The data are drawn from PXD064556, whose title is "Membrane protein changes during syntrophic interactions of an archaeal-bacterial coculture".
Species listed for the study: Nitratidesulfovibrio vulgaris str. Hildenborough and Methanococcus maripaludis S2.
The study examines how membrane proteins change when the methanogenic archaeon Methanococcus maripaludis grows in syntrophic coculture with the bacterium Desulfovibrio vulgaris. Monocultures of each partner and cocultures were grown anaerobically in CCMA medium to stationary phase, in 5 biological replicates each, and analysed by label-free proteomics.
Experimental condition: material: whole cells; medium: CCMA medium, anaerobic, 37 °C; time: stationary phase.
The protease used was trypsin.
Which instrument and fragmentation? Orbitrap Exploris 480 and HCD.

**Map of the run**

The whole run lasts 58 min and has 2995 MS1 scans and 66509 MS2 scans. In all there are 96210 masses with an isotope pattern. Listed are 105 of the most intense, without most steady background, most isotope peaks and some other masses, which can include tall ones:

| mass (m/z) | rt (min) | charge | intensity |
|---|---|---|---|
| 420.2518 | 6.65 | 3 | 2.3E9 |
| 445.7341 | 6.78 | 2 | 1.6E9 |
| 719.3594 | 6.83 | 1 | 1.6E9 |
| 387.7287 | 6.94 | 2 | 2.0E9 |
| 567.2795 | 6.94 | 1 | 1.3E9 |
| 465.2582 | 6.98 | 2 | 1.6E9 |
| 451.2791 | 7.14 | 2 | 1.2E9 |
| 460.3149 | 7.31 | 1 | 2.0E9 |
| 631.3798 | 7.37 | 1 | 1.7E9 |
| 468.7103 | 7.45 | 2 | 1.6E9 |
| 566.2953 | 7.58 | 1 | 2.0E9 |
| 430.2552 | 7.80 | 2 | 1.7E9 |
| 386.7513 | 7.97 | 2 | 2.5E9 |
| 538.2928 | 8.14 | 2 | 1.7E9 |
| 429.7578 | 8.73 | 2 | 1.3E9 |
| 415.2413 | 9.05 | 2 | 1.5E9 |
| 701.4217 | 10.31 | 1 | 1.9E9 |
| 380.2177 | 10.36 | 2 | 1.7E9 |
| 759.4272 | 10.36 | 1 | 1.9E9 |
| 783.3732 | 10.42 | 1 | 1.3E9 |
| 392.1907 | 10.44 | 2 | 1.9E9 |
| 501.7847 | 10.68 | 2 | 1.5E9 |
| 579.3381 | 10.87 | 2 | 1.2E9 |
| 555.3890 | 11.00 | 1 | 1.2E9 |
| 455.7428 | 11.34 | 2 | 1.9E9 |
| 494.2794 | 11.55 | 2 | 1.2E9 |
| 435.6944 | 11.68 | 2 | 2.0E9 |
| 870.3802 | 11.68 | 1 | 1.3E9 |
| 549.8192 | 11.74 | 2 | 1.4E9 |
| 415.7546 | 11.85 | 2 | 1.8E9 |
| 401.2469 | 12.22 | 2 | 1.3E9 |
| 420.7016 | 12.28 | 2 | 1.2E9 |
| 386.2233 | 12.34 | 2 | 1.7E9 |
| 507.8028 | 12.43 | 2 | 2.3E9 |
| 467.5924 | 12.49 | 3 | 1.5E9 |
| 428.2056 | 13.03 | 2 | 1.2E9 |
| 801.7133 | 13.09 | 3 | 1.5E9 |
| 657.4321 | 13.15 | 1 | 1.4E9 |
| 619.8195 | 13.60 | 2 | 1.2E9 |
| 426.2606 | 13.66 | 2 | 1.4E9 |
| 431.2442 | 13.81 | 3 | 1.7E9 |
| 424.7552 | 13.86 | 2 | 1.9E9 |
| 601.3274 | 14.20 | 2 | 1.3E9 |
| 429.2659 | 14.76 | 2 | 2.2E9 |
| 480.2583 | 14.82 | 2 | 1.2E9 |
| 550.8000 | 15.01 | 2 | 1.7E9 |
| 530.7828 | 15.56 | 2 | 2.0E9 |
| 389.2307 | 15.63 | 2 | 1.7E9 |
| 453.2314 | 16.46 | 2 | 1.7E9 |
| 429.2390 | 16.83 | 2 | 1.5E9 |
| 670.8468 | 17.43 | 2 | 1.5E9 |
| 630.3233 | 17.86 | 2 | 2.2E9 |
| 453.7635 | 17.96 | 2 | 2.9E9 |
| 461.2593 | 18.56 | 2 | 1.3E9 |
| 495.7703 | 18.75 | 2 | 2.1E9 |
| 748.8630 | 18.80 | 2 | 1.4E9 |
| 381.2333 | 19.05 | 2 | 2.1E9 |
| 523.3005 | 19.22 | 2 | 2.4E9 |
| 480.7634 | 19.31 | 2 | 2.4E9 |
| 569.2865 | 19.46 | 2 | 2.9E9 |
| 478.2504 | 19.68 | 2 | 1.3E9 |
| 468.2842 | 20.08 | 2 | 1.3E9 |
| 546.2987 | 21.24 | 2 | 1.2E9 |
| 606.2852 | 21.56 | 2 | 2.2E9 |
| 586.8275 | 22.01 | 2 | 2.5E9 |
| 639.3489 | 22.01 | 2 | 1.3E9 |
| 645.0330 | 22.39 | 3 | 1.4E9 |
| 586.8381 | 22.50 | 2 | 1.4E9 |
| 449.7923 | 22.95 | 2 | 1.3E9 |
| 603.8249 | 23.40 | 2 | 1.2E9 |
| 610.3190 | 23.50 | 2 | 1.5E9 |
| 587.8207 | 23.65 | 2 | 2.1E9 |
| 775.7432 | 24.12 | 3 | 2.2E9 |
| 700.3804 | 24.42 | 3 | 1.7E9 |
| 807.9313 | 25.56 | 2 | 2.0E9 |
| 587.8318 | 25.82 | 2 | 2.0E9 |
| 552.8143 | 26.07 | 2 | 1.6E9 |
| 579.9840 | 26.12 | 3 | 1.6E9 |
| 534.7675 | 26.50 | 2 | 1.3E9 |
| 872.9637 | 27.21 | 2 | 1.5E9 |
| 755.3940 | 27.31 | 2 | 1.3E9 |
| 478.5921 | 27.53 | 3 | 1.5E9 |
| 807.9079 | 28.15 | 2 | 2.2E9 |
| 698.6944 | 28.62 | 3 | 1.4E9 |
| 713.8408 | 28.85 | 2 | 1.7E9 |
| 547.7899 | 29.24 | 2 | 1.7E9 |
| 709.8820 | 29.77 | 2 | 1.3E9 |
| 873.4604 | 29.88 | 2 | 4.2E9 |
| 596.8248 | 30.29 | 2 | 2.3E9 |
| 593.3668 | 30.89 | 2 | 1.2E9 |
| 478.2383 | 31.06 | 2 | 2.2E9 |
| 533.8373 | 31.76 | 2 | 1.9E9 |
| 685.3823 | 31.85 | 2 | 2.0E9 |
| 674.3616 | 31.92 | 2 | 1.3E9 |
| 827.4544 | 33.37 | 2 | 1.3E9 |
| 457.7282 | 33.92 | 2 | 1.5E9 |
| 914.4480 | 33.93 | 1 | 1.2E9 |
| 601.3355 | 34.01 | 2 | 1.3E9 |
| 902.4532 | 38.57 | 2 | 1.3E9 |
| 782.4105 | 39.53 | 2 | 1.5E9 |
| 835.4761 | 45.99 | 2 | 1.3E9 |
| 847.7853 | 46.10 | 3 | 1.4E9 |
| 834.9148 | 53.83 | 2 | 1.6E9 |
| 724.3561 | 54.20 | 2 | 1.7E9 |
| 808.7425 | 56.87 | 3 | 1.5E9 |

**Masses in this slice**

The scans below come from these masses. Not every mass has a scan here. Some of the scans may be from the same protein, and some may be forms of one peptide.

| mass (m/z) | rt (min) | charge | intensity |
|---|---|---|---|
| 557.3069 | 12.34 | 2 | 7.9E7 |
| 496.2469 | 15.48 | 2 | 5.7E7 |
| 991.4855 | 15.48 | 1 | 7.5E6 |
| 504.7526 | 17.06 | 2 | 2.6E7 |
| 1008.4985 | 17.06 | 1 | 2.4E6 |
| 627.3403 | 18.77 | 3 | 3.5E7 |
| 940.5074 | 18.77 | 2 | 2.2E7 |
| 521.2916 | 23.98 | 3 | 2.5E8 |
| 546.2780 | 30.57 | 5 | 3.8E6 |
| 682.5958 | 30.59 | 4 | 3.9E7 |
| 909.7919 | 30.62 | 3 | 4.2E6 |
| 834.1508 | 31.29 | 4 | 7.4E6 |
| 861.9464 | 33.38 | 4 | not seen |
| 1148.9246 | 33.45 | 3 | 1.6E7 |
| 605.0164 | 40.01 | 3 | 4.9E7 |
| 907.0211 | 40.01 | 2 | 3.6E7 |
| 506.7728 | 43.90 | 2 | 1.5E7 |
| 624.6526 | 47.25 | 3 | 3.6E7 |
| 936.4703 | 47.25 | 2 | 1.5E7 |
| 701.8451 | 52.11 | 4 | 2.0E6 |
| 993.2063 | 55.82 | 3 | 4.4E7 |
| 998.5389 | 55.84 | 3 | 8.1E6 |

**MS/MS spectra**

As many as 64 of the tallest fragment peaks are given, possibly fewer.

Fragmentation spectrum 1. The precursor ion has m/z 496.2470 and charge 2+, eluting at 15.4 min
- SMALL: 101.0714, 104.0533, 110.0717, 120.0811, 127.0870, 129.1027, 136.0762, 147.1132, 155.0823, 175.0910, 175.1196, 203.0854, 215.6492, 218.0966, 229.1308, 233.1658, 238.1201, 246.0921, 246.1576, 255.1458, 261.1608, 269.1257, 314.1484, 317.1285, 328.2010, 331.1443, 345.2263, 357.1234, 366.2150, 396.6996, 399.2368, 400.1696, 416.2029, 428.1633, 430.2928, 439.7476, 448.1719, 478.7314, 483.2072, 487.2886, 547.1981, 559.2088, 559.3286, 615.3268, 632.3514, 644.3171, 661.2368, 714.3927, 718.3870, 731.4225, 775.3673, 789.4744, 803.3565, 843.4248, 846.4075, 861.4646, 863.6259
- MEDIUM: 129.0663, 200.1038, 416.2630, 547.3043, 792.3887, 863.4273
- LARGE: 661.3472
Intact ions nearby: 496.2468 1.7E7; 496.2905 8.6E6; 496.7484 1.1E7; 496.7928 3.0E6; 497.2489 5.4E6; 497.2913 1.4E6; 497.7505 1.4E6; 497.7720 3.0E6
Best hit: GAAMNMAVAR
Confidence: 0.99
Protein: UPF0597 protein DVU_0440 (DVU_0440, Q72EX8, Nitratidesulfovibrio vulgaris) (or a close relative)
Peak annotations:
101.0714: a(2)
104.0533: imm. M
129.0663: b(2)
175.0910: int AM-CO
175.1196: y(1)
200.1038: b(3)
203.0854: int AM
218.0966: int MN-CO
229.1308: y(2)-NH3
246.0921: int MN
246.1576: y(2)
317.1285: int AMN
328.2010: y(3)-NH3
331.1443: b(4)
345.2263: y(3)
396.6996: y(7)++
399.2368: y(4)-NH3
416.2630: y(4)
428.1633: b(5)-NH3
448.1719: int AMNM
547.3043: y(5)
644.3171: y(6)-NH3
661.3472: y(6)
775.3673: y(7)-NH3
792.3887: y(7)
846.4075: y(8)-NH3
863.4273: y(8)
Probable second peptide in the scan: LFVSDRVR, charge 2, m/z 496.29; its peaks: b(2) 261.1608, y(3) 430.2928, y(5) 632.3514, b(6) 718.3870, y(6) 731.4225

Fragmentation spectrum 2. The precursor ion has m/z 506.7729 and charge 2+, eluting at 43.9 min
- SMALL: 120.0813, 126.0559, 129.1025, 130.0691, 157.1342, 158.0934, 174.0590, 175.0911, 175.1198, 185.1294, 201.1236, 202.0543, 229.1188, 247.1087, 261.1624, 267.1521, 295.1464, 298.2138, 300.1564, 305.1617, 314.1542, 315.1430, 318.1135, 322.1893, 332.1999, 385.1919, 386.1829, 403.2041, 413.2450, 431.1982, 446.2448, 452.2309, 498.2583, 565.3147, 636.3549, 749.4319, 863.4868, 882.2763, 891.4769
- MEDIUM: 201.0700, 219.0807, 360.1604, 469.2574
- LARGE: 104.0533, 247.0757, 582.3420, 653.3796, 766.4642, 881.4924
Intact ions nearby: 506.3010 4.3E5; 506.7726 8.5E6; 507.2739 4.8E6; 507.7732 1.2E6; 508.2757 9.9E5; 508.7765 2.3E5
Best hit: MDLALFFR
Confidence: 0.99
Protein: UPF0597 protein DVU_0440 (DVU_0440, Q72EX8, Nitratidesulfovibrio vulgaris) (or a close relative)
Peak annotations:
104.0533: imm. M
120.0813: imm. F
157.1342: int LA-CO
158.0934: y(1)-NH3
175.1198: y(1)
185.1294: int LA
201.1236: int DL-CO
219.0807: a(2)
229.1188: int DL
247.0757: b(2)
261.1624: int LF
267.1521: int FF-CO
295.1464: int FF
298.2138: int LAL
300.1564: int DLA
305.1617: y(2)-NH3
322.1893: y(2)
332.1999: int ALF
360.1604: b(3)
403.2041: a(4)
431.1982: b(4)
452.2309: y(3)-NH3
469.2574: y(3)
498.2583: p-NH3++
565.3147: y(4)-NH3
582.3420: y(4)
636.3549: y(5)-NH3
653.3796: y(5)
749.4319: y(6)-NH3
766.4642: y(6)
863.4868: y(7)-H2O
881.4924: y(7)

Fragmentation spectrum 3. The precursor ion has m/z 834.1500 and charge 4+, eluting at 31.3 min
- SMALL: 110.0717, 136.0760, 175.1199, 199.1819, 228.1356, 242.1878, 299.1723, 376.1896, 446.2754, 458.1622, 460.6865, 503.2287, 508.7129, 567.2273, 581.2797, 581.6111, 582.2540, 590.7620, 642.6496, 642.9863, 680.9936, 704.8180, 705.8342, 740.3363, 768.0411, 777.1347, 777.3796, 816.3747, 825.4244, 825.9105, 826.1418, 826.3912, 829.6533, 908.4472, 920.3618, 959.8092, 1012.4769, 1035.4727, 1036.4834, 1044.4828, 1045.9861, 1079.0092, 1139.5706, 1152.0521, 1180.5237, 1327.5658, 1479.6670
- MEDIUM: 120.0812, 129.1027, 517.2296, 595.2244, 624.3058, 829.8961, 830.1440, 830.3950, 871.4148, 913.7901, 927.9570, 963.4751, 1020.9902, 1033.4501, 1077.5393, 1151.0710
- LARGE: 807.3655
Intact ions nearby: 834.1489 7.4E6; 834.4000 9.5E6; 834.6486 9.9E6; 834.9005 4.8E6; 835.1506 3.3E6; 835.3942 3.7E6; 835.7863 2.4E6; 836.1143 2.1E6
Best hit: unidentified

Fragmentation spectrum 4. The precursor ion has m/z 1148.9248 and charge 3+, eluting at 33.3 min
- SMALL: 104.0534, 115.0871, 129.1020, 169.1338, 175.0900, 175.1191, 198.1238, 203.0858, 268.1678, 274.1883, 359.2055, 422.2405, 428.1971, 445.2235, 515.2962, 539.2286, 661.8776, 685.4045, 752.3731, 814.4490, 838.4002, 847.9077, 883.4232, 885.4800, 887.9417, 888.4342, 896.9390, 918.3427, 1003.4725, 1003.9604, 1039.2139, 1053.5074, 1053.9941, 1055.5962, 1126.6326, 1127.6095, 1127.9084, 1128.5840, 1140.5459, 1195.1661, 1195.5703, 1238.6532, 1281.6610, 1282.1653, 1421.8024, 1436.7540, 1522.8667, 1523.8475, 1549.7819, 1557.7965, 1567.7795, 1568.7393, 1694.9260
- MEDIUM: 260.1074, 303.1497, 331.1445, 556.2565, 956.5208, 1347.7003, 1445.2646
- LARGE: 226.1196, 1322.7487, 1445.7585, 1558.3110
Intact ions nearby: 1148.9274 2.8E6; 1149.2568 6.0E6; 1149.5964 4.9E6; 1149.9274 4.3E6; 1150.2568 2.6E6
Best hit: MAGAPQPVMSSAGSGNHGITATVPVAVAAEGLGVSPR
Confidence: 0.99
Protein: UPF0597 protein DVU_0440 (DVU_0440, Q72EX8, Nitratidesulfovibrio vulgaris) (or a close relative)
Peak annotations:
104.0534: imm. M
175.0900: a(2)
175.1191: y(1)
198.1238: int PQ-CO
203.0858: b(2)
226.1196: int PQ
260.1074: b(3)
268.1678: int PVA
303.1497: a(4)
331.1445: b(4)
359.2055: y(3)
422.2405: int PQPV
428.1971: b(5)
515.2962: y(5)
539.2286: b(6)-NH3
556.2565: b(6)
661.8776: y(14)++
685.4045: y(7)
752.3731: b(8)
814.4490: y(8)
883.4232: b(9)
885.4800: y(9)
956.5208: y(10)
1003.4725: b(22)-H2O++
1003.9604: b(22)-NH3++
1053.5074: b(23)-NH3++
1055.5962: y(11)
1126.6326: y(12)
1195.5703: b(26)++
1281.6610: y(28)++
1282.1653: y(28)++ 13C
1322.7487: y(14)
1421.8024: y(15)
1436.7540: y(31)-NH3++
1445.2646: y(31)++
1522.8667: y(16)
1557.7965: y(33)++
1694.9260: y(18)

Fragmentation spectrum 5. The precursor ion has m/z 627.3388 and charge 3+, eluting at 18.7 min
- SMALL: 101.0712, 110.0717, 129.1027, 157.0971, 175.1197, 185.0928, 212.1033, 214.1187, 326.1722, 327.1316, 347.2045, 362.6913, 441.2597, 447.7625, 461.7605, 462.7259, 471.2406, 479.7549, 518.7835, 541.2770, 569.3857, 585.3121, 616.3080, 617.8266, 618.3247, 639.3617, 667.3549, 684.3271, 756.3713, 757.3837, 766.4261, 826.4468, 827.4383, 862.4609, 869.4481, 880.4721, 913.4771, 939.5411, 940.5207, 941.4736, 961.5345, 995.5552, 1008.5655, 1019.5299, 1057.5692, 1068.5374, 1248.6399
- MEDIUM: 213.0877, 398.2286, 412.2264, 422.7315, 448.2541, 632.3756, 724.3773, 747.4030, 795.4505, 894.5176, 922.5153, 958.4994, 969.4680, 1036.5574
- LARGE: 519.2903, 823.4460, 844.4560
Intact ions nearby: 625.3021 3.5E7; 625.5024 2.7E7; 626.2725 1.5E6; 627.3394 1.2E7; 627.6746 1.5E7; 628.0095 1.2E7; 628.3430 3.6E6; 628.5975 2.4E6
Best hit: GVQRPEGVVNPDIATTAR
Confidence: 0.99
Protein: UPF0597 protein DVU_0440 (DVU_0440, Q72EX8, Nitratidesulfovibrio vulgaris) (or a close relative)
Peak annotations:
101.0712: imm. Q
129.1027: a(2)
157.0971: b(2)
175.1197: y(1)
185.0928: int PD-CO
212.1033: int NP
213.0877: int PD
214.1187: int VN
326.1722: int PDI
327.1316: int NPD
347.2045: y(3)
362.6913: b(7)++
412.2264: b(8)++
422.7315: y(8)++
441.2597: b(4)
448.2541: y(4)
461.7605: b(9)++
471.2406: y(9)-NH3++
479.7549: y(9)++
518.7835: b(10)++
519.2903: y(5)
616.3080: b(12)-NH3++
632.3756: y(6)
639.3617: a(6)
667.3549: b(6)
724.3773: b(7)
747.4030: y(7)
795.4505: a(8)
823.4460: b(8)
826.4468: y(8)-H2O
844.4560: y(8)
862.4609: y(16)++
894.5176: a(9)
922.5153: b(9)
941.4736: y(9)-NH3
958.4994: y(9)
1008.5655: a(10)
1019.5299: b(10)-NH3
1036.5574: b(10)
1057.5692: y(10)
1248.6399: b(12)

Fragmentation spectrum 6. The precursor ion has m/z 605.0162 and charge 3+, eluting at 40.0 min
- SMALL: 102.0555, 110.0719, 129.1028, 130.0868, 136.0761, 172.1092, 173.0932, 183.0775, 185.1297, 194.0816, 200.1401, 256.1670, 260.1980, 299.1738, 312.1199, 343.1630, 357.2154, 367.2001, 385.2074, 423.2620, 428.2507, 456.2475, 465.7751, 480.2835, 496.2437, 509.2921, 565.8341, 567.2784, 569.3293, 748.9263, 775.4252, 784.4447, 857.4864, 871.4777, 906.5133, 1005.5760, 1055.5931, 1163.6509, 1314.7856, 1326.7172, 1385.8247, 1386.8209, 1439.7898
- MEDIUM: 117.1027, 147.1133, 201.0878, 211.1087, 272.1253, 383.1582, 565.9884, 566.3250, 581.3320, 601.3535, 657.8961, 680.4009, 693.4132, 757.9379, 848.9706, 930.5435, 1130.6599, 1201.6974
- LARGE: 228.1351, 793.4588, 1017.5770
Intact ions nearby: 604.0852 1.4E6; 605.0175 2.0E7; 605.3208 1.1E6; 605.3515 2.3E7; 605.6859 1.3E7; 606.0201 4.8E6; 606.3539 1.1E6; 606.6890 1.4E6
Best hit: VQAEALALSHLVTGYLK
Confidence: 0.99
Protein: UPF0597 protein DVU_0440 (DVU_0440, Q72EX8, Nitratidesulfovibrio vulgaris) (or a close relative)
Peak annotations:
102.0555: imm. E
110.0719: imm. H
129.1028: y(1)-H2O
130.0868: y(1)-NH3
136.0761: imm. Y
147.1133: y(1)
173.0932: int AE-CO
183.0775: int AE-H2O
185.1297: int AL
200.1401: a(2)
201.0878: int AE
211.1087: b(2)-NH3
228.1351: b(2)
256.1670: int ALA
260.1980: y(2)
272.1253: int AEA
299.1738: b(3)
385.2074: int AEAL
423.2620: y(3)
465.7751: y(8)++
480.2835: y(4)
509.2921: y(9)++
565.8341: y(10)++
581.3320: y(5)
601.3535: y(11)++
657.8961: y(12)++
680.4009: y(6)
693.4132: y(13)++
748.9263: y(14)-H2O++
757.9379: y(14)++
784.4447: y(15)-H2O++
793.4588: y(15)++
848.9706: y(16)-NH3++
857.4864: y(16)++
930.5435: y(8)
1017.5770: y(9)
1130.6599: y(10)
1201.6974: y(11)
1314.7856: y(12)
1385.8247: y(13)
1386.8209: y(13) 13C

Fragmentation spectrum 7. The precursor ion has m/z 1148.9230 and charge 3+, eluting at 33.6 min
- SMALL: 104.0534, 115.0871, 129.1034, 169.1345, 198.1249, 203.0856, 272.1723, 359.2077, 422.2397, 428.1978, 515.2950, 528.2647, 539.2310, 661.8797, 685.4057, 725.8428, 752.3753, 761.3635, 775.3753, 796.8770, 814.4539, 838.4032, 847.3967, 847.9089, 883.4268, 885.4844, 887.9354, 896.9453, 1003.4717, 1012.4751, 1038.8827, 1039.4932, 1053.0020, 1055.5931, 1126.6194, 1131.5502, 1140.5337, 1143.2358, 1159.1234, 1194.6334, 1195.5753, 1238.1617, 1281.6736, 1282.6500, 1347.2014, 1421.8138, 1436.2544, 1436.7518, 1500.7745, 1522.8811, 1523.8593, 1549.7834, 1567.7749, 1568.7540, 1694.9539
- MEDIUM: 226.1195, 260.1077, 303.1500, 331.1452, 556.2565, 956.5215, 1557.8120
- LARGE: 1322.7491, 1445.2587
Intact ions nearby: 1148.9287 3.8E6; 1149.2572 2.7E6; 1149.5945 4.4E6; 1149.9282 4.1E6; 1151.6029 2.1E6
Same precursor as scan 4 and at about the same time. Shared peaks include that scan's y(14), y(14)++, y(15), y(16), y(18), y(28)++, y(31)++ and y(33)++.
Best hit: MAGAPQPVMSSAGSGNHGITATVPVAVAAEGLGVSPR
Confidence: 0.99
Protein: UPF0597 protein DVU_0440 (DVU_0440, Q72EX8, Nitratidesulfovibrio vulgaris) (or a close relative)
Peak annotations:
104.0534: imm. M
198.1249: int PQ-CO
203.0856: b(2)
226.1195: int PQ
260.1077: b(3)
272.1723: y(2)
303.1500: a(4)
331.1452: b(4)
359.2077: y(3)
422.2397: int PQPV
428.1978: b(5)
515.2950: y(5)
528.2647: a(6)
539.2310: b(6)-NH3
556.2565: b(6)
661.8797: y(14)++
685.4057: y(7)
752.3753: b(8)
814.4539: y(8)
883.4268: b(9)
885.4844: y(9)
956.5215: y(10)
1003.4717: b(22)-H2O++
1012.4751: b(22)++
1053.0020: b(23)-H2O++
1055.5931: y(11)
1126.6194: y(12)
1143.2358: p-NH3+++
1159.1234: y(25)++
1194.6334: y(26)++
1195.5753: b(26)++
1238.1617: y(27)++
1281.6736: y(28)++
1322.7491: y(14)
1347.2014: y(29)++
1421.8138: y(15)
1436.2544: y(31)-H2O++
1436.7518: y(31)-NH3++
1445.2587: y(31)++
1500.7745: y(32)-NH3++
1522.8811: y(16)
1557.8120: y(33)++
1694.9539: y(18)

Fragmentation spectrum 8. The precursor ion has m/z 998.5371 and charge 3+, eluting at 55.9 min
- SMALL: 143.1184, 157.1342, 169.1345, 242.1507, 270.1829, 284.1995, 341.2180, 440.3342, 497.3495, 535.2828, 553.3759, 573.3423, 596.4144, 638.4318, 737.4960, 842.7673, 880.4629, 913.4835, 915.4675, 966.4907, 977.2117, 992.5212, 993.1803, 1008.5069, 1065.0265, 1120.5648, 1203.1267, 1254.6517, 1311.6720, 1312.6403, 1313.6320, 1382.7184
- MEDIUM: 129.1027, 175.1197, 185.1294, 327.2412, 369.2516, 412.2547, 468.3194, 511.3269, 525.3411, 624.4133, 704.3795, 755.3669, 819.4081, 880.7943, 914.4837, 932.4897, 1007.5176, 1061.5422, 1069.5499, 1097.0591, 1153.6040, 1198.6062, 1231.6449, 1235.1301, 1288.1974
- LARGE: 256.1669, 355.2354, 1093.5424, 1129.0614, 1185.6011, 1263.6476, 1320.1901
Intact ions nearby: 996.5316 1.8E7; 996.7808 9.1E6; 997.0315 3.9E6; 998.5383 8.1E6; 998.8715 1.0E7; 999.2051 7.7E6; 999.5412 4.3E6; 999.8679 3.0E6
Best hit: LAAVLGVLAGDADKGLM[Oxidation]ALEHIDMAVVER
Confidence: 0.99
Protein: UPF0597 protein DVU_0440 (DVU_0440, Q72EX8, Nitratidesulfovibrio vulgaris) (or a close relative)
Peak annotations:
157.1342: a(2)
175.1197: y(1)
185.1294: b(2)
242.1507: int AAV
256.1669: b(3)
270.1829: int VLG
284.1995: int AVL
327.2412: a(4)
341.2180: int AVLG
355.2354: b(4)
369.2516: int VLGV
468.3194: b(5)
497.3495: a(6)
525.3411: b(6)
535.2828: y(9)++
573.3423: y(5)
596.4144: a(7)
624.4133: b(7)
704.3795: y(6)
737.4960: b(8)
819.4081: y(7)
913.4835: y(26)+++
914.4837: y(16)++
915.4675: y(8)-NH3
932.4897: y(8)
992.5212: p-H2O+++
1007.5176: y(18)++
1061.5422: y(20)-CH4SO++
1065.0265: y(19)++
1069.5499: y(9)
1093.5424: y(20)++
1097.0591: y(21)-CH4SO++
1129.0614: y(21)++
1153.6040: y(22)-CH4SO++
1185.6011: y(22)++
1198.6062: y(10)
1231.6449: y(24)-CH4SO++
1235.1301: y(23)++
1254.6517: y(24)-H2O++
1263.6476: y(24)++
1311.6720: y(11)
1320.1901: y(25)++
1382.7184: y(12)

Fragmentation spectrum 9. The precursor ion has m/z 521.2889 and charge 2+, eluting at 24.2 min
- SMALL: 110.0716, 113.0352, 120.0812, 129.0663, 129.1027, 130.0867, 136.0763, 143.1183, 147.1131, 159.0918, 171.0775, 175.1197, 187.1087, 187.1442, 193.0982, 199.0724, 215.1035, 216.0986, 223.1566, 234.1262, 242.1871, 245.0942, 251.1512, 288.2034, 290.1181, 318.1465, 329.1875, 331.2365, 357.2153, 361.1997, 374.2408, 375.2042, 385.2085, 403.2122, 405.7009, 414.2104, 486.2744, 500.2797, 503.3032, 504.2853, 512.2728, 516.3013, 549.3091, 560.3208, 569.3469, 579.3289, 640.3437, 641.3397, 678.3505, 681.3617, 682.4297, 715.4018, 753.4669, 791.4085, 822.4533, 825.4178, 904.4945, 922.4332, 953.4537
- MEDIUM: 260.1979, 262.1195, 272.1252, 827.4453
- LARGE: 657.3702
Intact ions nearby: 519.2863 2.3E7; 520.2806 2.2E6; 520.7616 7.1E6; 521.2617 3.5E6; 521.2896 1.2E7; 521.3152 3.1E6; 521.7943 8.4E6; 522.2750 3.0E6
Best hit: DVGIPGTGGLR
Confidence: 0.99
Protein: UPF0597 protein DVU_0440 (DVU_0440, Q72EX8, Nitratidesulfovibrio vulgaris) (or a close relative)
Peak annotations:
175.1197: y(1)
187.1087: a(2)
215.1035: b(2)
216.0986: int GTG
272.1252: b(3)
288.2034: y(2)
329.1875: y(7)++
357.2153: a(4)
385.2085: b(4)
486.2744: y(5)-NH3
503.3032: y(5)
560.3208: y(6)
640.3437: y(7)-NH3
657.3702: y(7)

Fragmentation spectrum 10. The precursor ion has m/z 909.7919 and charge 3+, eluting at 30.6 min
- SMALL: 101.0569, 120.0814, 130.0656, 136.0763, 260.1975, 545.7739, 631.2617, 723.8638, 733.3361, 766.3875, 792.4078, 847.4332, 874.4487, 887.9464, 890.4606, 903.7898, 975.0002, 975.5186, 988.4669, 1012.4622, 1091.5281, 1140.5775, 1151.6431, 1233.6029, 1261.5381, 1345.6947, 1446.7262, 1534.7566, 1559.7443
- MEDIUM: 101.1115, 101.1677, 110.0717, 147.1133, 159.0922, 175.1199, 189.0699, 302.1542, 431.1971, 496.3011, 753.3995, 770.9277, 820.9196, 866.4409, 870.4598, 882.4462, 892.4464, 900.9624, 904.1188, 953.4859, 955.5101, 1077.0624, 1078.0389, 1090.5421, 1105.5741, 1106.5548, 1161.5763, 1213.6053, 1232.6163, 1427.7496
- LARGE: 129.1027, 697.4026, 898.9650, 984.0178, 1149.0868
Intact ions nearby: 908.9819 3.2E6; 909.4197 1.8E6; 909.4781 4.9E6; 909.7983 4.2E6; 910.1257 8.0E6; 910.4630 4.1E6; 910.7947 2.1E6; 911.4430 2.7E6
Best hit: MGLESGWGLGVGHTLAAHAEAADLHAR
Confidence: 0.99
Protein: UPF0597 protein DVU_0440 (DVU_0440, Q72EX8, Nitratidesulfovibrio vulgaris) (or a close relative)
Peak annotations:
110.0717: imm. H
159.0922: imm. W
175.1199: y(1)
189.0699: b(2)
302.1542: b(3)
431.1971: b(4)
496.3011: y(4)
545.7739: y(10)++
753.3995: y(7)
792.4078: y(15)++
820.9196: y(16)++
870.4598: y(17)++
882.4462: y(8)
887.9464: b(18)++
890.4606: y(18)-NH3++
898.9650: y(18)++
903.7898: p-H2O+++
904.1188: p-NH3+++
953.4859: y(9)
955.5101: y(19)++
984.0178: y(20)++
988.4669: b(10)
1077.0624: y(21)++
1090.5421: y(10)
1105.5741: y(22)++
1140.5775: y(23)-NH3++
1149.0868: y(23)++
1161.5763: y(11)
1213.6053: y(24)++
1232.6163: y(12)
1345.6947: y(13)

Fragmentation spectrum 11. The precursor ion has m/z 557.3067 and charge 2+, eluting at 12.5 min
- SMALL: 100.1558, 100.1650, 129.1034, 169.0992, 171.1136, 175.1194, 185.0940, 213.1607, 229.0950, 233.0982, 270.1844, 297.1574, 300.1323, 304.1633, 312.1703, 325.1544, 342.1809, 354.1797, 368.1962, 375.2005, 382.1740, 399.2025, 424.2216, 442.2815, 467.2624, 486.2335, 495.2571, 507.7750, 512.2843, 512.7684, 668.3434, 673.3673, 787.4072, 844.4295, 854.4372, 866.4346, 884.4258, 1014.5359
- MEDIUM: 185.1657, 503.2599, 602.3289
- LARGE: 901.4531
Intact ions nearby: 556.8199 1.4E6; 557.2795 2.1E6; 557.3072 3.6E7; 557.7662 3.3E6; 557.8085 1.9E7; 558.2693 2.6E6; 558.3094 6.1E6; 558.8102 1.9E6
Best hit: VLGGNAVQAER
Confidence: 0.99
Protein: UPF0597 protein DVU_0440 (DVU_0440, Q72EX8, Nitratidesulfovibrio vulgaris) (or a close relative)
Peak annotations:
171.1136: int LG
175.1194: y(1)
185.1657: a(2)
213.1607: b(2)
229.0950: int GGN
270.1844: b(3)
300.1323: int GGNA
304.1633: y(2)
342.1809: int LGGN
375.2005: y(3)
424.2216: b(5)-NH3
486.2335: y(4)-NH3
495.2571: b(6)-NH3
503.2599: y(4)
507.7750: y(10)++
512.2843: b(6)
602.3289: y(5)
673.3673: y(6)
787.4072: y(7)
844.4295: y(8)
884.4258: y(9)-NH3
901.4531: y(9)
1014.5359: y(10)

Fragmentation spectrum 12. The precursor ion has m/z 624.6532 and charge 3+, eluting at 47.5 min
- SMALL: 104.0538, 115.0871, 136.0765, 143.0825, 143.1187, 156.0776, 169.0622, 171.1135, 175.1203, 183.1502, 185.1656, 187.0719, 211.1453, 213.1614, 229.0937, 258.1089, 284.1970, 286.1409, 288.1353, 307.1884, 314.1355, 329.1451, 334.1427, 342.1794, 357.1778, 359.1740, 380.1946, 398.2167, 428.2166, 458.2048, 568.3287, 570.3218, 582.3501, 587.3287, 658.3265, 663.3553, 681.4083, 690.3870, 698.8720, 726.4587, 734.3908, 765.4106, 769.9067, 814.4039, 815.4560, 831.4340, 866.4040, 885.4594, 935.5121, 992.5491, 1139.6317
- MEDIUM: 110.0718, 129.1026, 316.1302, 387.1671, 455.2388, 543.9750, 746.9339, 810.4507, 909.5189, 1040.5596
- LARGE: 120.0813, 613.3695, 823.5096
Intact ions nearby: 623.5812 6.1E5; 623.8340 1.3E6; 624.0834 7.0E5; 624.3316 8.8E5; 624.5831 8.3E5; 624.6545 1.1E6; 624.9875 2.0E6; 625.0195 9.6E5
Best hit: EGFAAADAVMVELLGGGKH
Confidence: 0.99
Protein: UPF0597 protein DVU_0440 (DVU_0440, Q72EX8, Nitratidesulfovibrio vulgaris) (or a close relative)
Peak annotations:
104.0538: imm. M
110.0718: imm. H
115.0871: int AA-CO
120.0813: imm. F
143.0825: int AA
143.1187: int AV-CO
156.0776: y(1)
169.0622: b(2)-H2O
171.1135: int AV
187.0719: b(2)
258.1089: int AAD
284.1970: int LLG
286.1409: int DAV
316.1302: b(3)-H2O
329.1451: int AAAD
334.1427: b(3)
357.1778: int ADAV
387.1671: b(4)-H2O
398.2167: y(4)
455.2388: y(5)
458.2048: b(5)-H2O
568.3287: y(6)
570.3218: y(11)++
663.3553: y(13)++
681.4083: y(7)
698.8720: y(14)++
734.3908: y(15)++
769.9067: y(16)++
810.4507: y(8)
909.5189: y(9)
1040.5596: y(10)
1139.6317: y(11)
Probable second peptide in the scan: NNILGYVGAFPIPEVIR, charge 3, m/z 624.69; its peaks: y(1) 175.1203, b(2) 229.0937, b(3) 342.1794, y(5) 613.3695, y(6) 726.4587, y(7) 823.5096

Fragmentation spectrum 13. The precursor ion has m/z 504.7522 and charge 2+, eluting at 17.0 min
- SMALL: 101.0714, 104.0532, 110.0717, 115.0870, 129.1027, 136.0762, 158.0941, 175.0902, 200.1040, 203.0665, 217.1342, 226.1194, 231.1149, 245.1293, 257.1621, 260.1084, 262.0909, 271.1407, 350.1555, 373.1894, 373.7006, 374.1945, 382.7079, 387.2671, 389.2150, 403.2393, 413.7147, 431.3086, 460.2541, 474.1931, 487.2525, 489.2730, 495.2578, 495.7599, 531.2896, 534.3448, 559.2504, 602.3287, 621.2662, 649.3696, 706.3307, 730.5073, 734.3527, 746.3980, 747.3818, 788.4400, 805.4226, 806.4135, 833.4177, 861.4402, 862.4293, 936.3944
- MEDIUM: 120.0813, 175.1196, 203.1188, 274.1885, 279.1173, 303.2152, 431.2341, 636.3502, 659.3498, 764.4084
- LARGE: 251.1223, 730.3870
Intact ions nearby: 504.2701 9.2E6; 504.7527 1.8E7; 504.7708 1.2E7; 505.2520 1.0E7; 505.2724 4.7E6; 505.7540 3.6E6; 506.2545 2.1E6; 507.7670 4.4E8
Best hit: FMAGAAADVR
Confidence: 0.99
Protein: UPF0597 protein DVU_0440 (DVU_0440, Q72EX8, Nitratidesulfovibrio vulgaris) (or a close relative)
Peak annotations:
104.0532: imm. M
120.0813: imm. F
158.0941: y(1)-NH3
175.1196: y(1)
200.1040: int AGA
251.1223: a(2)
257.1621: y(2)-NH3
260.1084: int MAG
271.1407: int AGAA
274.1885: y(2)
279.1173: b(2)
350.1555: b(3)
389.2150: y(3)
460.2541: y(4)
531.2896: y(5)
602.3287: y(6)
659.3498: y(7)
730.3870: y(8)
Probable second peptide in the scan: SDRDFLVR, charge 2, m/z 504.27; its peaks: b(2) 203.0665, b(4) 474.1931, y(4) 534.3448, b(5) 621.2662, y(5) 649.3696, b(6) 734.3527, b(7) 833.4177

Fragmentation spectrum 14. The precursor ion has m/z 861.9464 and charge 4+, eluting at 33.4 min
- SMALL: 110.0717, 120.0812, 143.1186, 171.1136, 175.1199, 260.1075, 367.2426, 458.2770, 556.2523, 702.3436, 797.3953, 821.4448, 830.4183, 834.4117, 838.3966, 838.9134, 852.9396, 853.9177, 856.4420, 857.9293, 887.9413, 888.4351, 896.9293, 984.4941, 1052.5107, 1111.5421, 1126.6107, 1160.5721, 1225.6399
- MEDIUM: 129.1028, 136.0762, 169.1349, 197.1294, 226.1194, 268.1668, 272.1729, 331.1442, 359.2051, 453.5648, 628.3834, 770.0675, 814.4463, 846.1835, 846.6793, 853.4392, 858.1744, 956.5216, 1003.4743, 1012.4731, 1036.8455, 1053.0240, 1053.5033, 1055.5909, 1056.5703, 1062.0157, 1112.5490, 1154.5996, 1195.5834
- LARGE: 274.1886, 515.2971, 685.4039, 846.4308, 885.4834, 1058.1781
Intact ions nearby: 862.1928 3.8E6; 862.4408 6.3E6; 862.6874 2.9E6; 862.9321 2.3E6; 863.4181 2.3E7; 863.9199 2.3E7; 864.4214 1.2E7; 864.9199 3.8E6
The same neutral mass as scan 4, at another charge and at about the same time. Shared peaks include that scan's y(1), y(3), y(5), y(7), y(8), y(9), y(10) and y(11).
Best hit: MAGAPQPVMSSAGSGNHGITATVPVAVAAEGLGVSPR
Confidence: 0.90
Protein: UPF0597 protein DVU_0440 (DVU_0440, Q72EX8, Nitratidesulfovibrio vulgaris) (or a close relative)
Peak annotations:
110.0717: imm. H
143.1186: int GI-CO
169.1349: int PV-CO
171.1136: int GI
175.1199: y(1)
197.1294: int PV
226.1194: int PQ
260.1075: b(3)
268.1668: int PVA
272.1729: y(2)
331.1442: b(4)
359.2051: y(3)
458.2770: y(4)
515.2971: y(5)
556.2523: b(6)
628.3834: y(6)
685.4039: y(7)
814.4463: y(8)
885.4834: y(9)
956.5216: y(10)
1003.4743: b(22)-H2O++
1012.4731: b(22)++
1053.5033: b(23)-NH3++
1055.5909: y(11)
1062.0157: b(23)++
1195.5834: b(26)++

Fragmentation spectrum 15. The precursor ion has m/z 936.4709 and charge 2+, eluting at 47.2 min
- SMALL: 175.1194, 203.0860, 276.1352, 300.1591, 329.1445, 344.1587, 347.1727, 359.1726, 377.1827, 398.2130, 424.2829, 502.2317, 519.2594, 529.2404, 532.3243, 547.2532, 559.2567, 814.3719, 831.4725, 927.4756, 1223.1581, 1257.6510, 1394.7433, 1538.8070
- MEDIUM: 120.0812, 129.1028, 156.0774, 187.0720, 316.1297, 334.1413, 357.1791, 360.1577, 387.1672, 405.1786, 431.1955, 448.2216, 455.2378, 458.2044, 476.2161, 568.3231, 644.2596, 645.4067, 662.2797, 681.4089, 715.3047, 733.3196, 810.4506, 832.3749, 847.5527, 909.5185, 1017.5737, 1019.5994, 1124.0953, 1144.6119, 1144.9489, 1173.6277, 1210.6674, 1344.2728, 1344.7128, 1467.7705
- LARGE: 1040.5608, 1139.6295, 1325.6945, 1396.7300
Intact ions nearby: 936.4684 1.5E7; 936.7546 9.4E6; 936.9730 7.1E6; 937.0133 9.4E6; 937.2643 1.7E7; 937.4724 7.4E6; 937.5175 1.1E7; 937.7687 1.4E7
Same neutral mass as scan 12, at another charge and at about the same time. Recurring here: scan 12's y(4), y(5), y(6), y(7), y(8), y(9), y(10) and y(11).
Best hit: EGFAAADAVMVELLGGGKH
Confidence: 0.99
Protein: UPF0597 protein DVU_0440 (DVU_0440, Q72EX8, Nitratidesulfovibrio vulgaris) (or a close relative)
Peak annotations:
120.0812: imm. F
156.0774: y(1)
187.0720: b(2)
276.1352: int GFA
316.1297: b(3)-H2O
329.1445: int AAAD
334.1413: b(3)
347.1727: int GFAA
357.1791: int ADAV
360.1577: int MVE
377.1827: a(4)
387.1672: b(4)-H2O
398.2130: y(4)
405.1786: b(4)
448.2216: a(5)
455.2378: y(5)
458.2044: b(5)-H2O
476.2161: b(5)
519.2594: a(6)
529.2404: b(6)-H2O
547.2532: b(6)
568.3231: y(6)
662.2797: b(7)
681.4089: y(7)
715.3047: b(8)-H2O
733.3196: b(8)
810.4506: y(8)
814.3719: b(9)-H2O
909.5185: y(9)
927.4756: p-H2O++
1040.5608: y(10)
1139.6295: y(11)
1210.6674: y(12)
1325.6945: y(13)
1396.7300: y(14)
1467.7705: y(15)
1538.8070: y(16)
Probable second peptide in the scan: AMLQDIAVLTGGQVVSEDMGIKLENISVADLGTAKR, charge 4, m/z 936.51; its peaks: y(1) 175.1194, b(2) 203.0860, y(5) 532.3243, b(5) 559.2567, y(6) 645.4067, y(8) 831.4725, y(10) 1017.5737

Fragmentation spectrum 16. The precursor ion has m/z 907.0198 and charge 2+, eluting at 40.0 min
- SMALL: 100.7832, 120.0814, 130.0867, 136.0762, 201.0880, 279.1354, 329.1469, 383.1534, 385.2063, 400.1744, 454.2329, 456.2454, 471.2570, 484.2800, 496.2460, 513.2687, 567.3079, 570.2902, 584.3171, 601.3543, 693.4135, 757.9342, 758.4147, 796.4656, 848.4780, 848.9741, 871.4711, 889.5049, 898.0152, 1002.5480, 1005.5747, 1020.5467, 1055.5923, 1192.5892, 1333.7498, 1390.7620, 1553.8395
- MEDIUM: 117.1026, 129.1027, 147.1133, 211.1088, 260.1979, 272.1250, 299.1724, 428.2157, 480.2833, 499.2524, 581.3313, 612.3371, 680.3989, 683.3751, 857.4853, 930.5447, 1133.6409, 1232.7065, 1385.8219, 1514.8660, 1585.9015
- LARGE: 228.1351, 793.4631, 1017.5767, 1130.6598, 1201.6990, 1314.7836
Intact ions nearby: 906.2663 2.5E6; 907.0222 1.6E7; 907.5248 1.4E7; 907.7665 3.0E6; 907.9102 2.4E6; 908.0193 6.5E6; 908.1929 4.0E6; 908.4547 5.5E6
Same neutral mass as scan 6, at another charge and at about the same time. Recurring here: scan 6's y(10), y(11), y(11)++, y(12), y(13), y(13)++, y(14)++ and y(16)++.
Best hit: VQAEALALSHLVTGYLK
Confidence: 0.99
Protein: UPF0597 protein DVU_0440 (DVU_0440, Q72EX8, Nitratidesulfovibrio vulgaris) (or a close relative)
Peak annotations:
129.1027: y(1)-H2O
130.0867: y(1)-NH3
136.0762: imm. Y
147.1133: y(1)
201.0880: int AE
211.1088: b(2)-NH3
228.1351: b(2)
260.1979: y(2)
272.1250: int AEA
299.1724: b(3)
329.1469: int QAE
428.2157: b(4)
471.2570: a(5)
480.2833: y(4)
499.2524: b(5)
581.3313: y(5)
601.3543: y(11)++
612.3371: b(6)
680.3989: y(6)
683.3751: b(7)
693.4135: y(13)++
757.9342: y(14)++
796.4656: b(8)
848.4780: y(16)-H2O++
848.9741: y(16)-NH3++
857.4853: y(16)++
898.0152: p-H2O++
930.5447: y(8)
1002.5480: b(10)-H2O
1017.5767: y(9)
1020.5467: b(10)
1130.6598: y(10)
1133.6409: b(11)
1201.6990: y(11)
1232.7065: b(12)
1314.7836: y(12)
1333.7498: b(13)
1385.8219: y(13)
1390.7620: b(14)
1514.8660: y(14)
1553.8395: b(15)
1585.9015: y(15)

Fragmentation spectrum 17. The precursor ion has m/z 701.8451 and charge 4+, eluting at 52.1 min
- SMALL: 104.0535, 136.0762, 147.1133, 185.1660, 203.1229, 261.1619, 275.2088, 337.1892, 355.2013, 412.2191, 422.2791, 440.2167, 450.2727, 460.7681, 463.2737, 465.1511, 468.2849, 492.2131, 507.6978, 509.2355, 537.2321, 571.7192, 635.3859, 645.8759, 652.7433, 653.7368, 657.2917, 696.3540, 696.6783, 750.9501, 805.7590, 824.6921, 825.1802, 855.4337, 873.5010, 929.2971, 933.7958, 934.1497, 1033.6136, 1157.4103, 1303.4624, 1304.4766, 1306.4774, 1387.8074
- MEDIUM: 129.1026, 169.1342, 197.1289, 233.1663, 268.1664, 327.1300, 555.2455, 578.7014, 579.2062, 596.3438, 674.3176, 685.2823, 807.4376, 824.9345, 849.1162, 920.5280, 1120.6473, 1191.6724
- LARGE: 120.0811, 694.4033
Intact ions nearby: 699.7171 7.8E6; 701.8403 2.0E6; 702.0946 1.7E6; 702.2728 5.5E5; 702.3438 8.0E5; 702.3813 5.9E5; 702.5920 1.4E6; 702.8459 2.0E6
Best hit: no peptide assigned

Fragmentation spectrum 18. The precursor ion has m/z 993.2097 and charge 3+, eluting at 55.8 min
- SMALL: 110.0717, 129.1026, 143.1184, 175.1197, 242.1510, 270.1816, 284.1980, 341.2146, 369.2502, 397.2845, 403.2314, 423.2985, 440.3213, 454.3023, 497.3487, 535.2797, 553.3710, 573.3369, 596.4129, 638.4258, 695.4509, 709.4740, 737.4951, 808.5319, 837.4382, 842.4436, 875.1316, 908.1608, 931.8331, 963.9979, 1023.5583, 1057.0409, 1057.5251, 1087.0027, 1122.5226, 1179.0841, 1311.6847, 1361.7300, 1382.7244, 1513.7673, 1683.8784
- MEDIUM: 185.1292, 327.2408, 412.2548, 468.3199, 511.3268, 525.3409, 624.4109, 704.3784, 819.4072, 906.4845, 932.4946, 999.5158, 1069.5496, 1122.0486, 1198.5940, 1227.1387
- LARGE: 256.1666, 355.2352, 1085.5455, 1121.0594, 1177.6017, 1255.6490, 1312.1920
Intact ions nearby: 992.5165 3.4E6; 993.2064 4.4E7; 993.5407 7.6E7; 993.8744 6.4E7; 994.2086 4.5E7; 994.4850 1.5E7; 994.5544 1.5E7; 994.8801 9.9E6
Relative to scan 8, the neutral mass is about 15.98 Da lighter. Shared peaks include that scan's y(6), y(7), y(8), y(9), y(9)++, y(10), y(11) and y(12). Moved by the same mass, divided by the ion's charge: scan 8's y(16)++ to 906.4845, y(18)++ to 999.5158, y(19)++ to 1057.0409, y(20)++ to 1085.5455, y(21)++ to 1121.0594.
Best hit: LAAVLGVLAGDADKGLMALEHIDMAVVER
Confidence: 0.99
Protein: UPF0597 protein DVU_0440 (DVU_0440, Q72EX8, Nitratidesulfovibrio vulgaris) (or a close relative)
Peak annotations:
110.0717: imm. H
175.1197: y(1)
185.1292: b(2)
242.1510: int AAV
256.1666: b(3)
270.1816: int VLG
284.1980: int AVL
327.2408: a(4)
355.2352: b(4)
369.2502: int VLGV
403.2314: y(3)
468.3199: b(5)
497.3487: a(6)
525.3409: b(6)
535.2797: y(9)++
573.3369: y(5)
596.4129: a(7)
624.4109: b(7)
704.3784: y(6)
737.4951: b(8)
808.5319: b(9)
819.4072: y(7)
842.4436: y(15)++
906.4845: y(16)++
931.8331: y(27)+++
932.4946: y(8)
963.9979: y(17)++
999.5158: y(18)++
1023.5583: b(21)++
1057.0409: y(19)++
1069.5496: y(9)
1085.5455: y(20)++
1121.0594: y(21)++
1177.6017: y(22)++
1198.5940: y(10)
1227.1387: y(23)++
1255.6490: y(24)++
1311.6847: y(11)
1312.1920: y(25)++
1361.7300: y(26)++
1382.7244: y(12)
1513.7673: y(13)
1683.8784: y(15)

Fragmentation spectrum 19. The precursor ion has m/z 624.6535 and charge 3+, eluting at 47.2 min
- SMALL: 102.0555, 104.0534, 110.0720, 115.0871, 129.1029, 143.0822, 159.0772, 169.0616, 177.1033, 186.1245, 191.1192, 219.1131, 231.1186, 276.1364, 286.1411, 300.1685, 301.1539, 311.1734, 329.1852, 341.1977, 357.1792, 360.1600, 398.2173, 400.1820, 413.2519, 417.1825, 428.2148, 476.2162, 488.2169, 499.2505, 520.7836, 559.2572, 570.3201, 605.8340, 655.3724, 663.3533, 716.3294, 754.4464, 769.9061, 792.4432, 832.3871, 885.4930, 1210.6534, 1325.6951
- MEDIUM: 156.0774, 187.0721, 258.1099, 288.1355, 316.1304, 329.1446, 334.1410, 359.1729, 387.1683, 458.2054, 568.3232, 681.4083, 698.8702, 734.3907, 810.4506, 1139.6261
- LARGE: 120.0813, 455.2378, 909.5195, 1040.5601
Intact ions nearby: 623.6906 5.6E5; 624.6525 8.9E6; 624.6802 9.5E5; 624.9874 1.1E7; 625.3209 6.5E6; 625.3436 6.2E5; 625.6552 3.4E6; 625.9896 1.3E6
The same precursor as scan 12 and at about the same time. The peaks in common include that scan's y(9), y(10), y(11), y(11)++, y(13)++, y(14)++, y(15)++ and y(16)++.
Best hit: EGFAAADAVMVELLGGGKH
Confidence: 0.99
Protein: UPF0597 protein DVU_0440 (DVU_0440, Q72EX8, Nitratidesulfovibrio vulgaris) (or a close relative)
Peak annotations:
102.0555: a(1)
104.0534: imm. M
110.0720: imm. H
115.0871: int AA-CO
120.0813: imm. F
143.0822: int AA
156.0774: y(1)
159.0772: a(2)
169.0616: b(2)-H2O
186.1245: int GK
187.0721: b(2)
191.1192: int FA-CO
219.1131: int FA
231.1186: int VM
258.1099: int AAD
276.1364: int GFA
286.1411: int DAV
300.1685: int GGGK
316.1304: b(3)-H2O
329.1446: int AAAD
334.1410: b(3)
341.1977: y(3)
357.1792: int ADAV
360.1600: int MVE
387.1683: b(4)-H2O
398.2173: y(4)
417.1825: int DAVM
455.2378: y(5)
458.2054: b(5)-H2O
476.2162: b(5)
520.7836: y(10)++
568.3232: y(6)
570.3201: y(11)++
605.8340: y(12)++
663.3533: y(13)++
681.4083: y(7)
698.8702: y(14)++
734.3907: y(15)++
769.9061: y(16)++
792.4432: y(8)-H2O
810.4506: y(8)
832.3871: b(9)
909.5195: y(9)
1040.5601: y(10)
1139.6261: y(11)
1325.6951: y(13)

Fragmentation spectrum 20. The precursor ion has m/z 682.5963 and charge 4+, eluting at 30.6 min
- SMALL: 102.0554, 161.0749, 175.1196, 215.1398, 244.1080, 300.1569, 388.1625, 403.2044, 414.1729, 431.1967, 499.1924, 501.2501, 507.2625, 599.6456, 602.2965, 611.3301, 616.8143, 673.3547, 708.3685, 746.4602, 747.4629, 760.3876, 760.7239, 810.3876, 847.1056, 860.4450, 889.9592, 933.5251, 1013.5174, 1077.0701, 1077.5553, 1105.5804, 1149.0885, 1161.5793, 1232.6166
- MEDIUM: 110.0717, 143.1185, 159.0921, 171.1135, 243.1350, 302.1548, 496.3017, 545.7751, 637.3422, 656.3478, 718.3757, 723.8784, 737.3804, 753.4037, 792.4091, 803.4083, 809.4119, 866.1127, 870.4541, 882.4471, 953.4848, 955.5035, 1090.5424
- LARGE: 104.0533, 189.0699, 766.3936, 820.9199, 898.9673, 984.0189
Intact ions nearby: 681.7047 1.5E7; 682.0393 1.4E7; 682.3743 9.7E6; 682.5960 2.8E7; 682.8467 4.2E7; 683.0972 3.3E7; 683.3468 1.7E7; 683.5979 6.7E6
The same neutral mass as scan 10, in a different charge state and at about the same time. Recurring here: scan 10's y(12), y(15)++, y(16)++, y(17)++, y(18)++, y(19)++, y(20)++ and y(23)++.
Best hit: MGLESGWGLGVGHTLAAHAEAADLHAR
Confidence: 0.99
Protein: UPF0597 protein DVU_0440 (DVU_0440, Q72EX8, Nitratidesulfovibrio vulgaris) (or a close relative)
Peak annotations:
102.0554: imm. E
104.0533: imm. M
110.0717: imm. H
143.1185: int GL-CO
159.0921: imm. W
161.0749: a(2)
171.1135: int GL
175.1196: y(1)
189.0699: b(2)
215.1398: int TL
243.1350: int LE
244.1080: int GW
300.1569: int GLE
302.1548: b(3)
388.1625: int SGWG
403.2044: a(4)
431.1967: b(4)
496.3017: y(4)
545.7751: y(10)++
599.6456: y(18)+++
611.3301: y(5)
616.8143: y(12)++
637.3422: y(19)+++
656.3478: y(20)+++
673.3547: y(13)++
718.3757: y(21)+++
723.8784: y(14)++
737.3804: y(22)+++
753.4037: y(7)
766.3936: y(23)+++
792.4091: y(15)++
809.4119: y(24)+++
820.9199: y(16)++
847.1056: y(25)+++
866.1127: y(26)+++
870.4541: y(17)++
882.4471: y(8)
889.9592: y(18)-H2O++
898.9673: y(18)++
953.4848: y(9)
955.5035: y(19)++
984.0189: y(20)++
1090.5424: y(10)
1149.0885: y(23)++
1161.5793: y(11)
1232.6166: y(12)

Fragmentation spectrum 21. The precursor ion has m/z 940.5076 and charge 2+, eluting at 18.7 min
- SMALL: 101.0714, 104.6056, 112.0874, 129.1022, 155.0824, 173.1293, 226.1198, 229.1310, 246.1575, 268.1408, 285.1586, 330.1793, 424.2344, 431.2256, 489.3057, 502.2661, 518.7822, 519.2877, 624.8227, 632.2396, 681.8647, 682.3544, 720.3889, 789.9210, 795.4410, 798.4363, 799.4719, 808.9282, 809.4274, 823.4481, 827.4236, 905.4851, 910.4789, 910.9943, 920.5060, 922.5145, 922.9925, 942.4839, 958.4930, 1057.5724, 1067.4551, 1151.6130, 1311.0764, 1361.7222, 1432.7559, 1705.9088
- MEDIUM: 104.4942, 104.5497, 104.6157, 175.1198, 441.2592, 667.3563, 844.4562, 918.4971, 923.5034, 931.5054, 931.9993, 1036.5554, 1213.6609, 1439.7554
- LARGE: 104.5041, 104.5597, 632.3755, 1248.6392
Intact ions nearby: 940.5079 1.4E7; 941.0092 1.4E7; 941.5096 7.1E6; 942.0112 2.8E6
The same neutral mass as scan 5, at another charge and at about the same time. The peaks in common include that scan's b(10)++, b(12), y(1), y(5), y(6), y(8), y(9) and y(10).
Best hit: GVQRPEGVVNPDIATTAR
Confidence: 0.99
Protein: UPF0597 protein DVU_0440 (DVU_0440, Q72EX8, Nitratidesulfovibrio vulgaris) (or a close relative)
Peak annotations:
101.0714: imm. Q
112.0874: imm. R-NH3
129.1022: a(2)
175.1198: y(1)
229.1310: y(2)-NH3
246.1575: y(2)
285.1586: b(3)
330.1793: y(3)-NH3
424.2344: b(4)-NH3
431.2256: y(4)-NH3
441.2592: b(4)
502.2661: y(5)-NH3
518.7822: b(10)++
519.2877: y(5)
624.8227: b(12)++
632.3755: y(6)
667.3563: b(6)
720.3889: y(14)++
789.9210: y(15)-NH3++
798.4363: y(15)++
808.9282: b(16)-H2O++
809.4274: b(16)-H2O++ 13C
823.4481: b(8)
827.4236: y(8)-NH3
844.4562: y(8)
905.4851: b(9)-NH3
922.5145: b(9)
931.5054: p-H2O++
931.9993: p-NH3++
958.4930: y(9)
1036.5554: b(10)
1057.5724: y(10)
1213.6609: y(12)
1248.6392: b(12)
1361.7222: b(13)
1432.7559: b(14)
1439.7554: y(14)
1705.9088: b(17)

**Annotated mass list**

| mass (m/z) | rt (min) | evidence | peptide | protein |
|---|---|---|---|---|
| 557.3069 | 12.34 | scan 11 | VLGGNAVQAER | DVU_0440 (or a close relative) |
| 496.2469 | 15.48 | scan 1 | GAAMNMAVAR | DVU_0440 (or a close relative) |
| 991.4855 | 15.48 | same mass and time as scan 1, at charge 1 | GAAMNMAVAR | DVU_0440 (or a close relative) |
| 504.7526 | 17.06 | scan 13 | FMAGAAADVR | DVU_0440 (or a close relative) |
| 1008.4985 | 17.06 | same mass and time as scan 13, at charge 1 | FMAGAAADVR | DVU_0440 (or a close relative) |
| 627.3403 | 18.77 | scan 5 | GVQRPEGVVNPDIATTAR | DVU_0440 (or a close relative) |
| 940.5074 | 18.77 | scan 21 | GVQRPEGVVNPDIATTAR | DVU_0440 (or a close relative) |
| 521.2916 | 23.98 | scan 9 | DVGIPGTGGLR | DVU_0440 (or a close relative) |
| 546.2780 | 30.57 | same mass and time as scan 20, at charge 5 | MGLESGWGLGVGHTLAAHAEAADLHAR | DVU_0440 (or a close relative) |
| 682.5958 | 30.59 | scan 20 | MGLESGWGLGVGHTLAAHAEAADLHAR | DVU_0440 (or a close relative) |
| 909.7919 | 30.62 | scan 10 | MGLESGWGLGVGHTLAAHAEAADLHAR | DVU_0440 (or a close relative) |
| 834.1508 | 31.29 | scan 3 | no label | - |
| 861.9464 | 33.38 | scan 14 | MAGAPQPVMSSAGSGNHGITATVPVAVAAEGLGVSPR | DVU_0440 (or a close relative) |
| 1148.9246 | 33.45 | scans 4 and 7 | MAGAPQPVMSSAGSGNHGITATVPVAVAAEGLGVSPR | DVU_0440 (or a close relative) |
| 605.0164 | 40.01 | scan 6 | VQAEALALSHLVTGYLK | DVU_0440 (or a close relative) |
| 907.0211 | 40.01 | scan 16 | VQAEALALSHLVTGYLK | DVU_0440 (or a close relative) |
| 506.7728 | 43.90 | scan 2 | MDLALFFR | DVU_0440 (or a close relative) |
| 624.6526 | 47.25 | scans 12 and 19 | EGFAAADAVMVELLGGGKH | DVU_0440 (or a close relative) |
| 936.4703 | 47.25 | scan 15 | EGFAAADAVMVELLGGGKH | DVU_0440 (or a close relative) |
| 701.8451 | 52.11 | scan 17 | no label | - |
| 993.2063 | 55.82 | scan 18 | LAAVLGVLAGDADKGLMALEHIDMAVVER | DVU_0440 (or a close relative) |
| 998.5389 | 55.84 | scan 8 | LAAVLGVLAGDADKGLM[Oxidation]ALEHIDMAVVER | DVU_0440 (or a close relative) |

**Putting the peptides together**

- Scans 1, 2, 4, 5, 6, 7, 8, 9, 10, 11, 12, 13, 14, 15, 16, 18, 19, 20 and 21: 11 peptides of UPF0597 protein DVU_0440 (DVU_0440, Q72EX8, Nitratidesulfovibrio vulgaris). These scans cover residues 1-8, 55-65, 69-97, 217-253, 256-319, 346-356, 400-417 and 425-443 of its 443 residues. Each could also come from a close relative.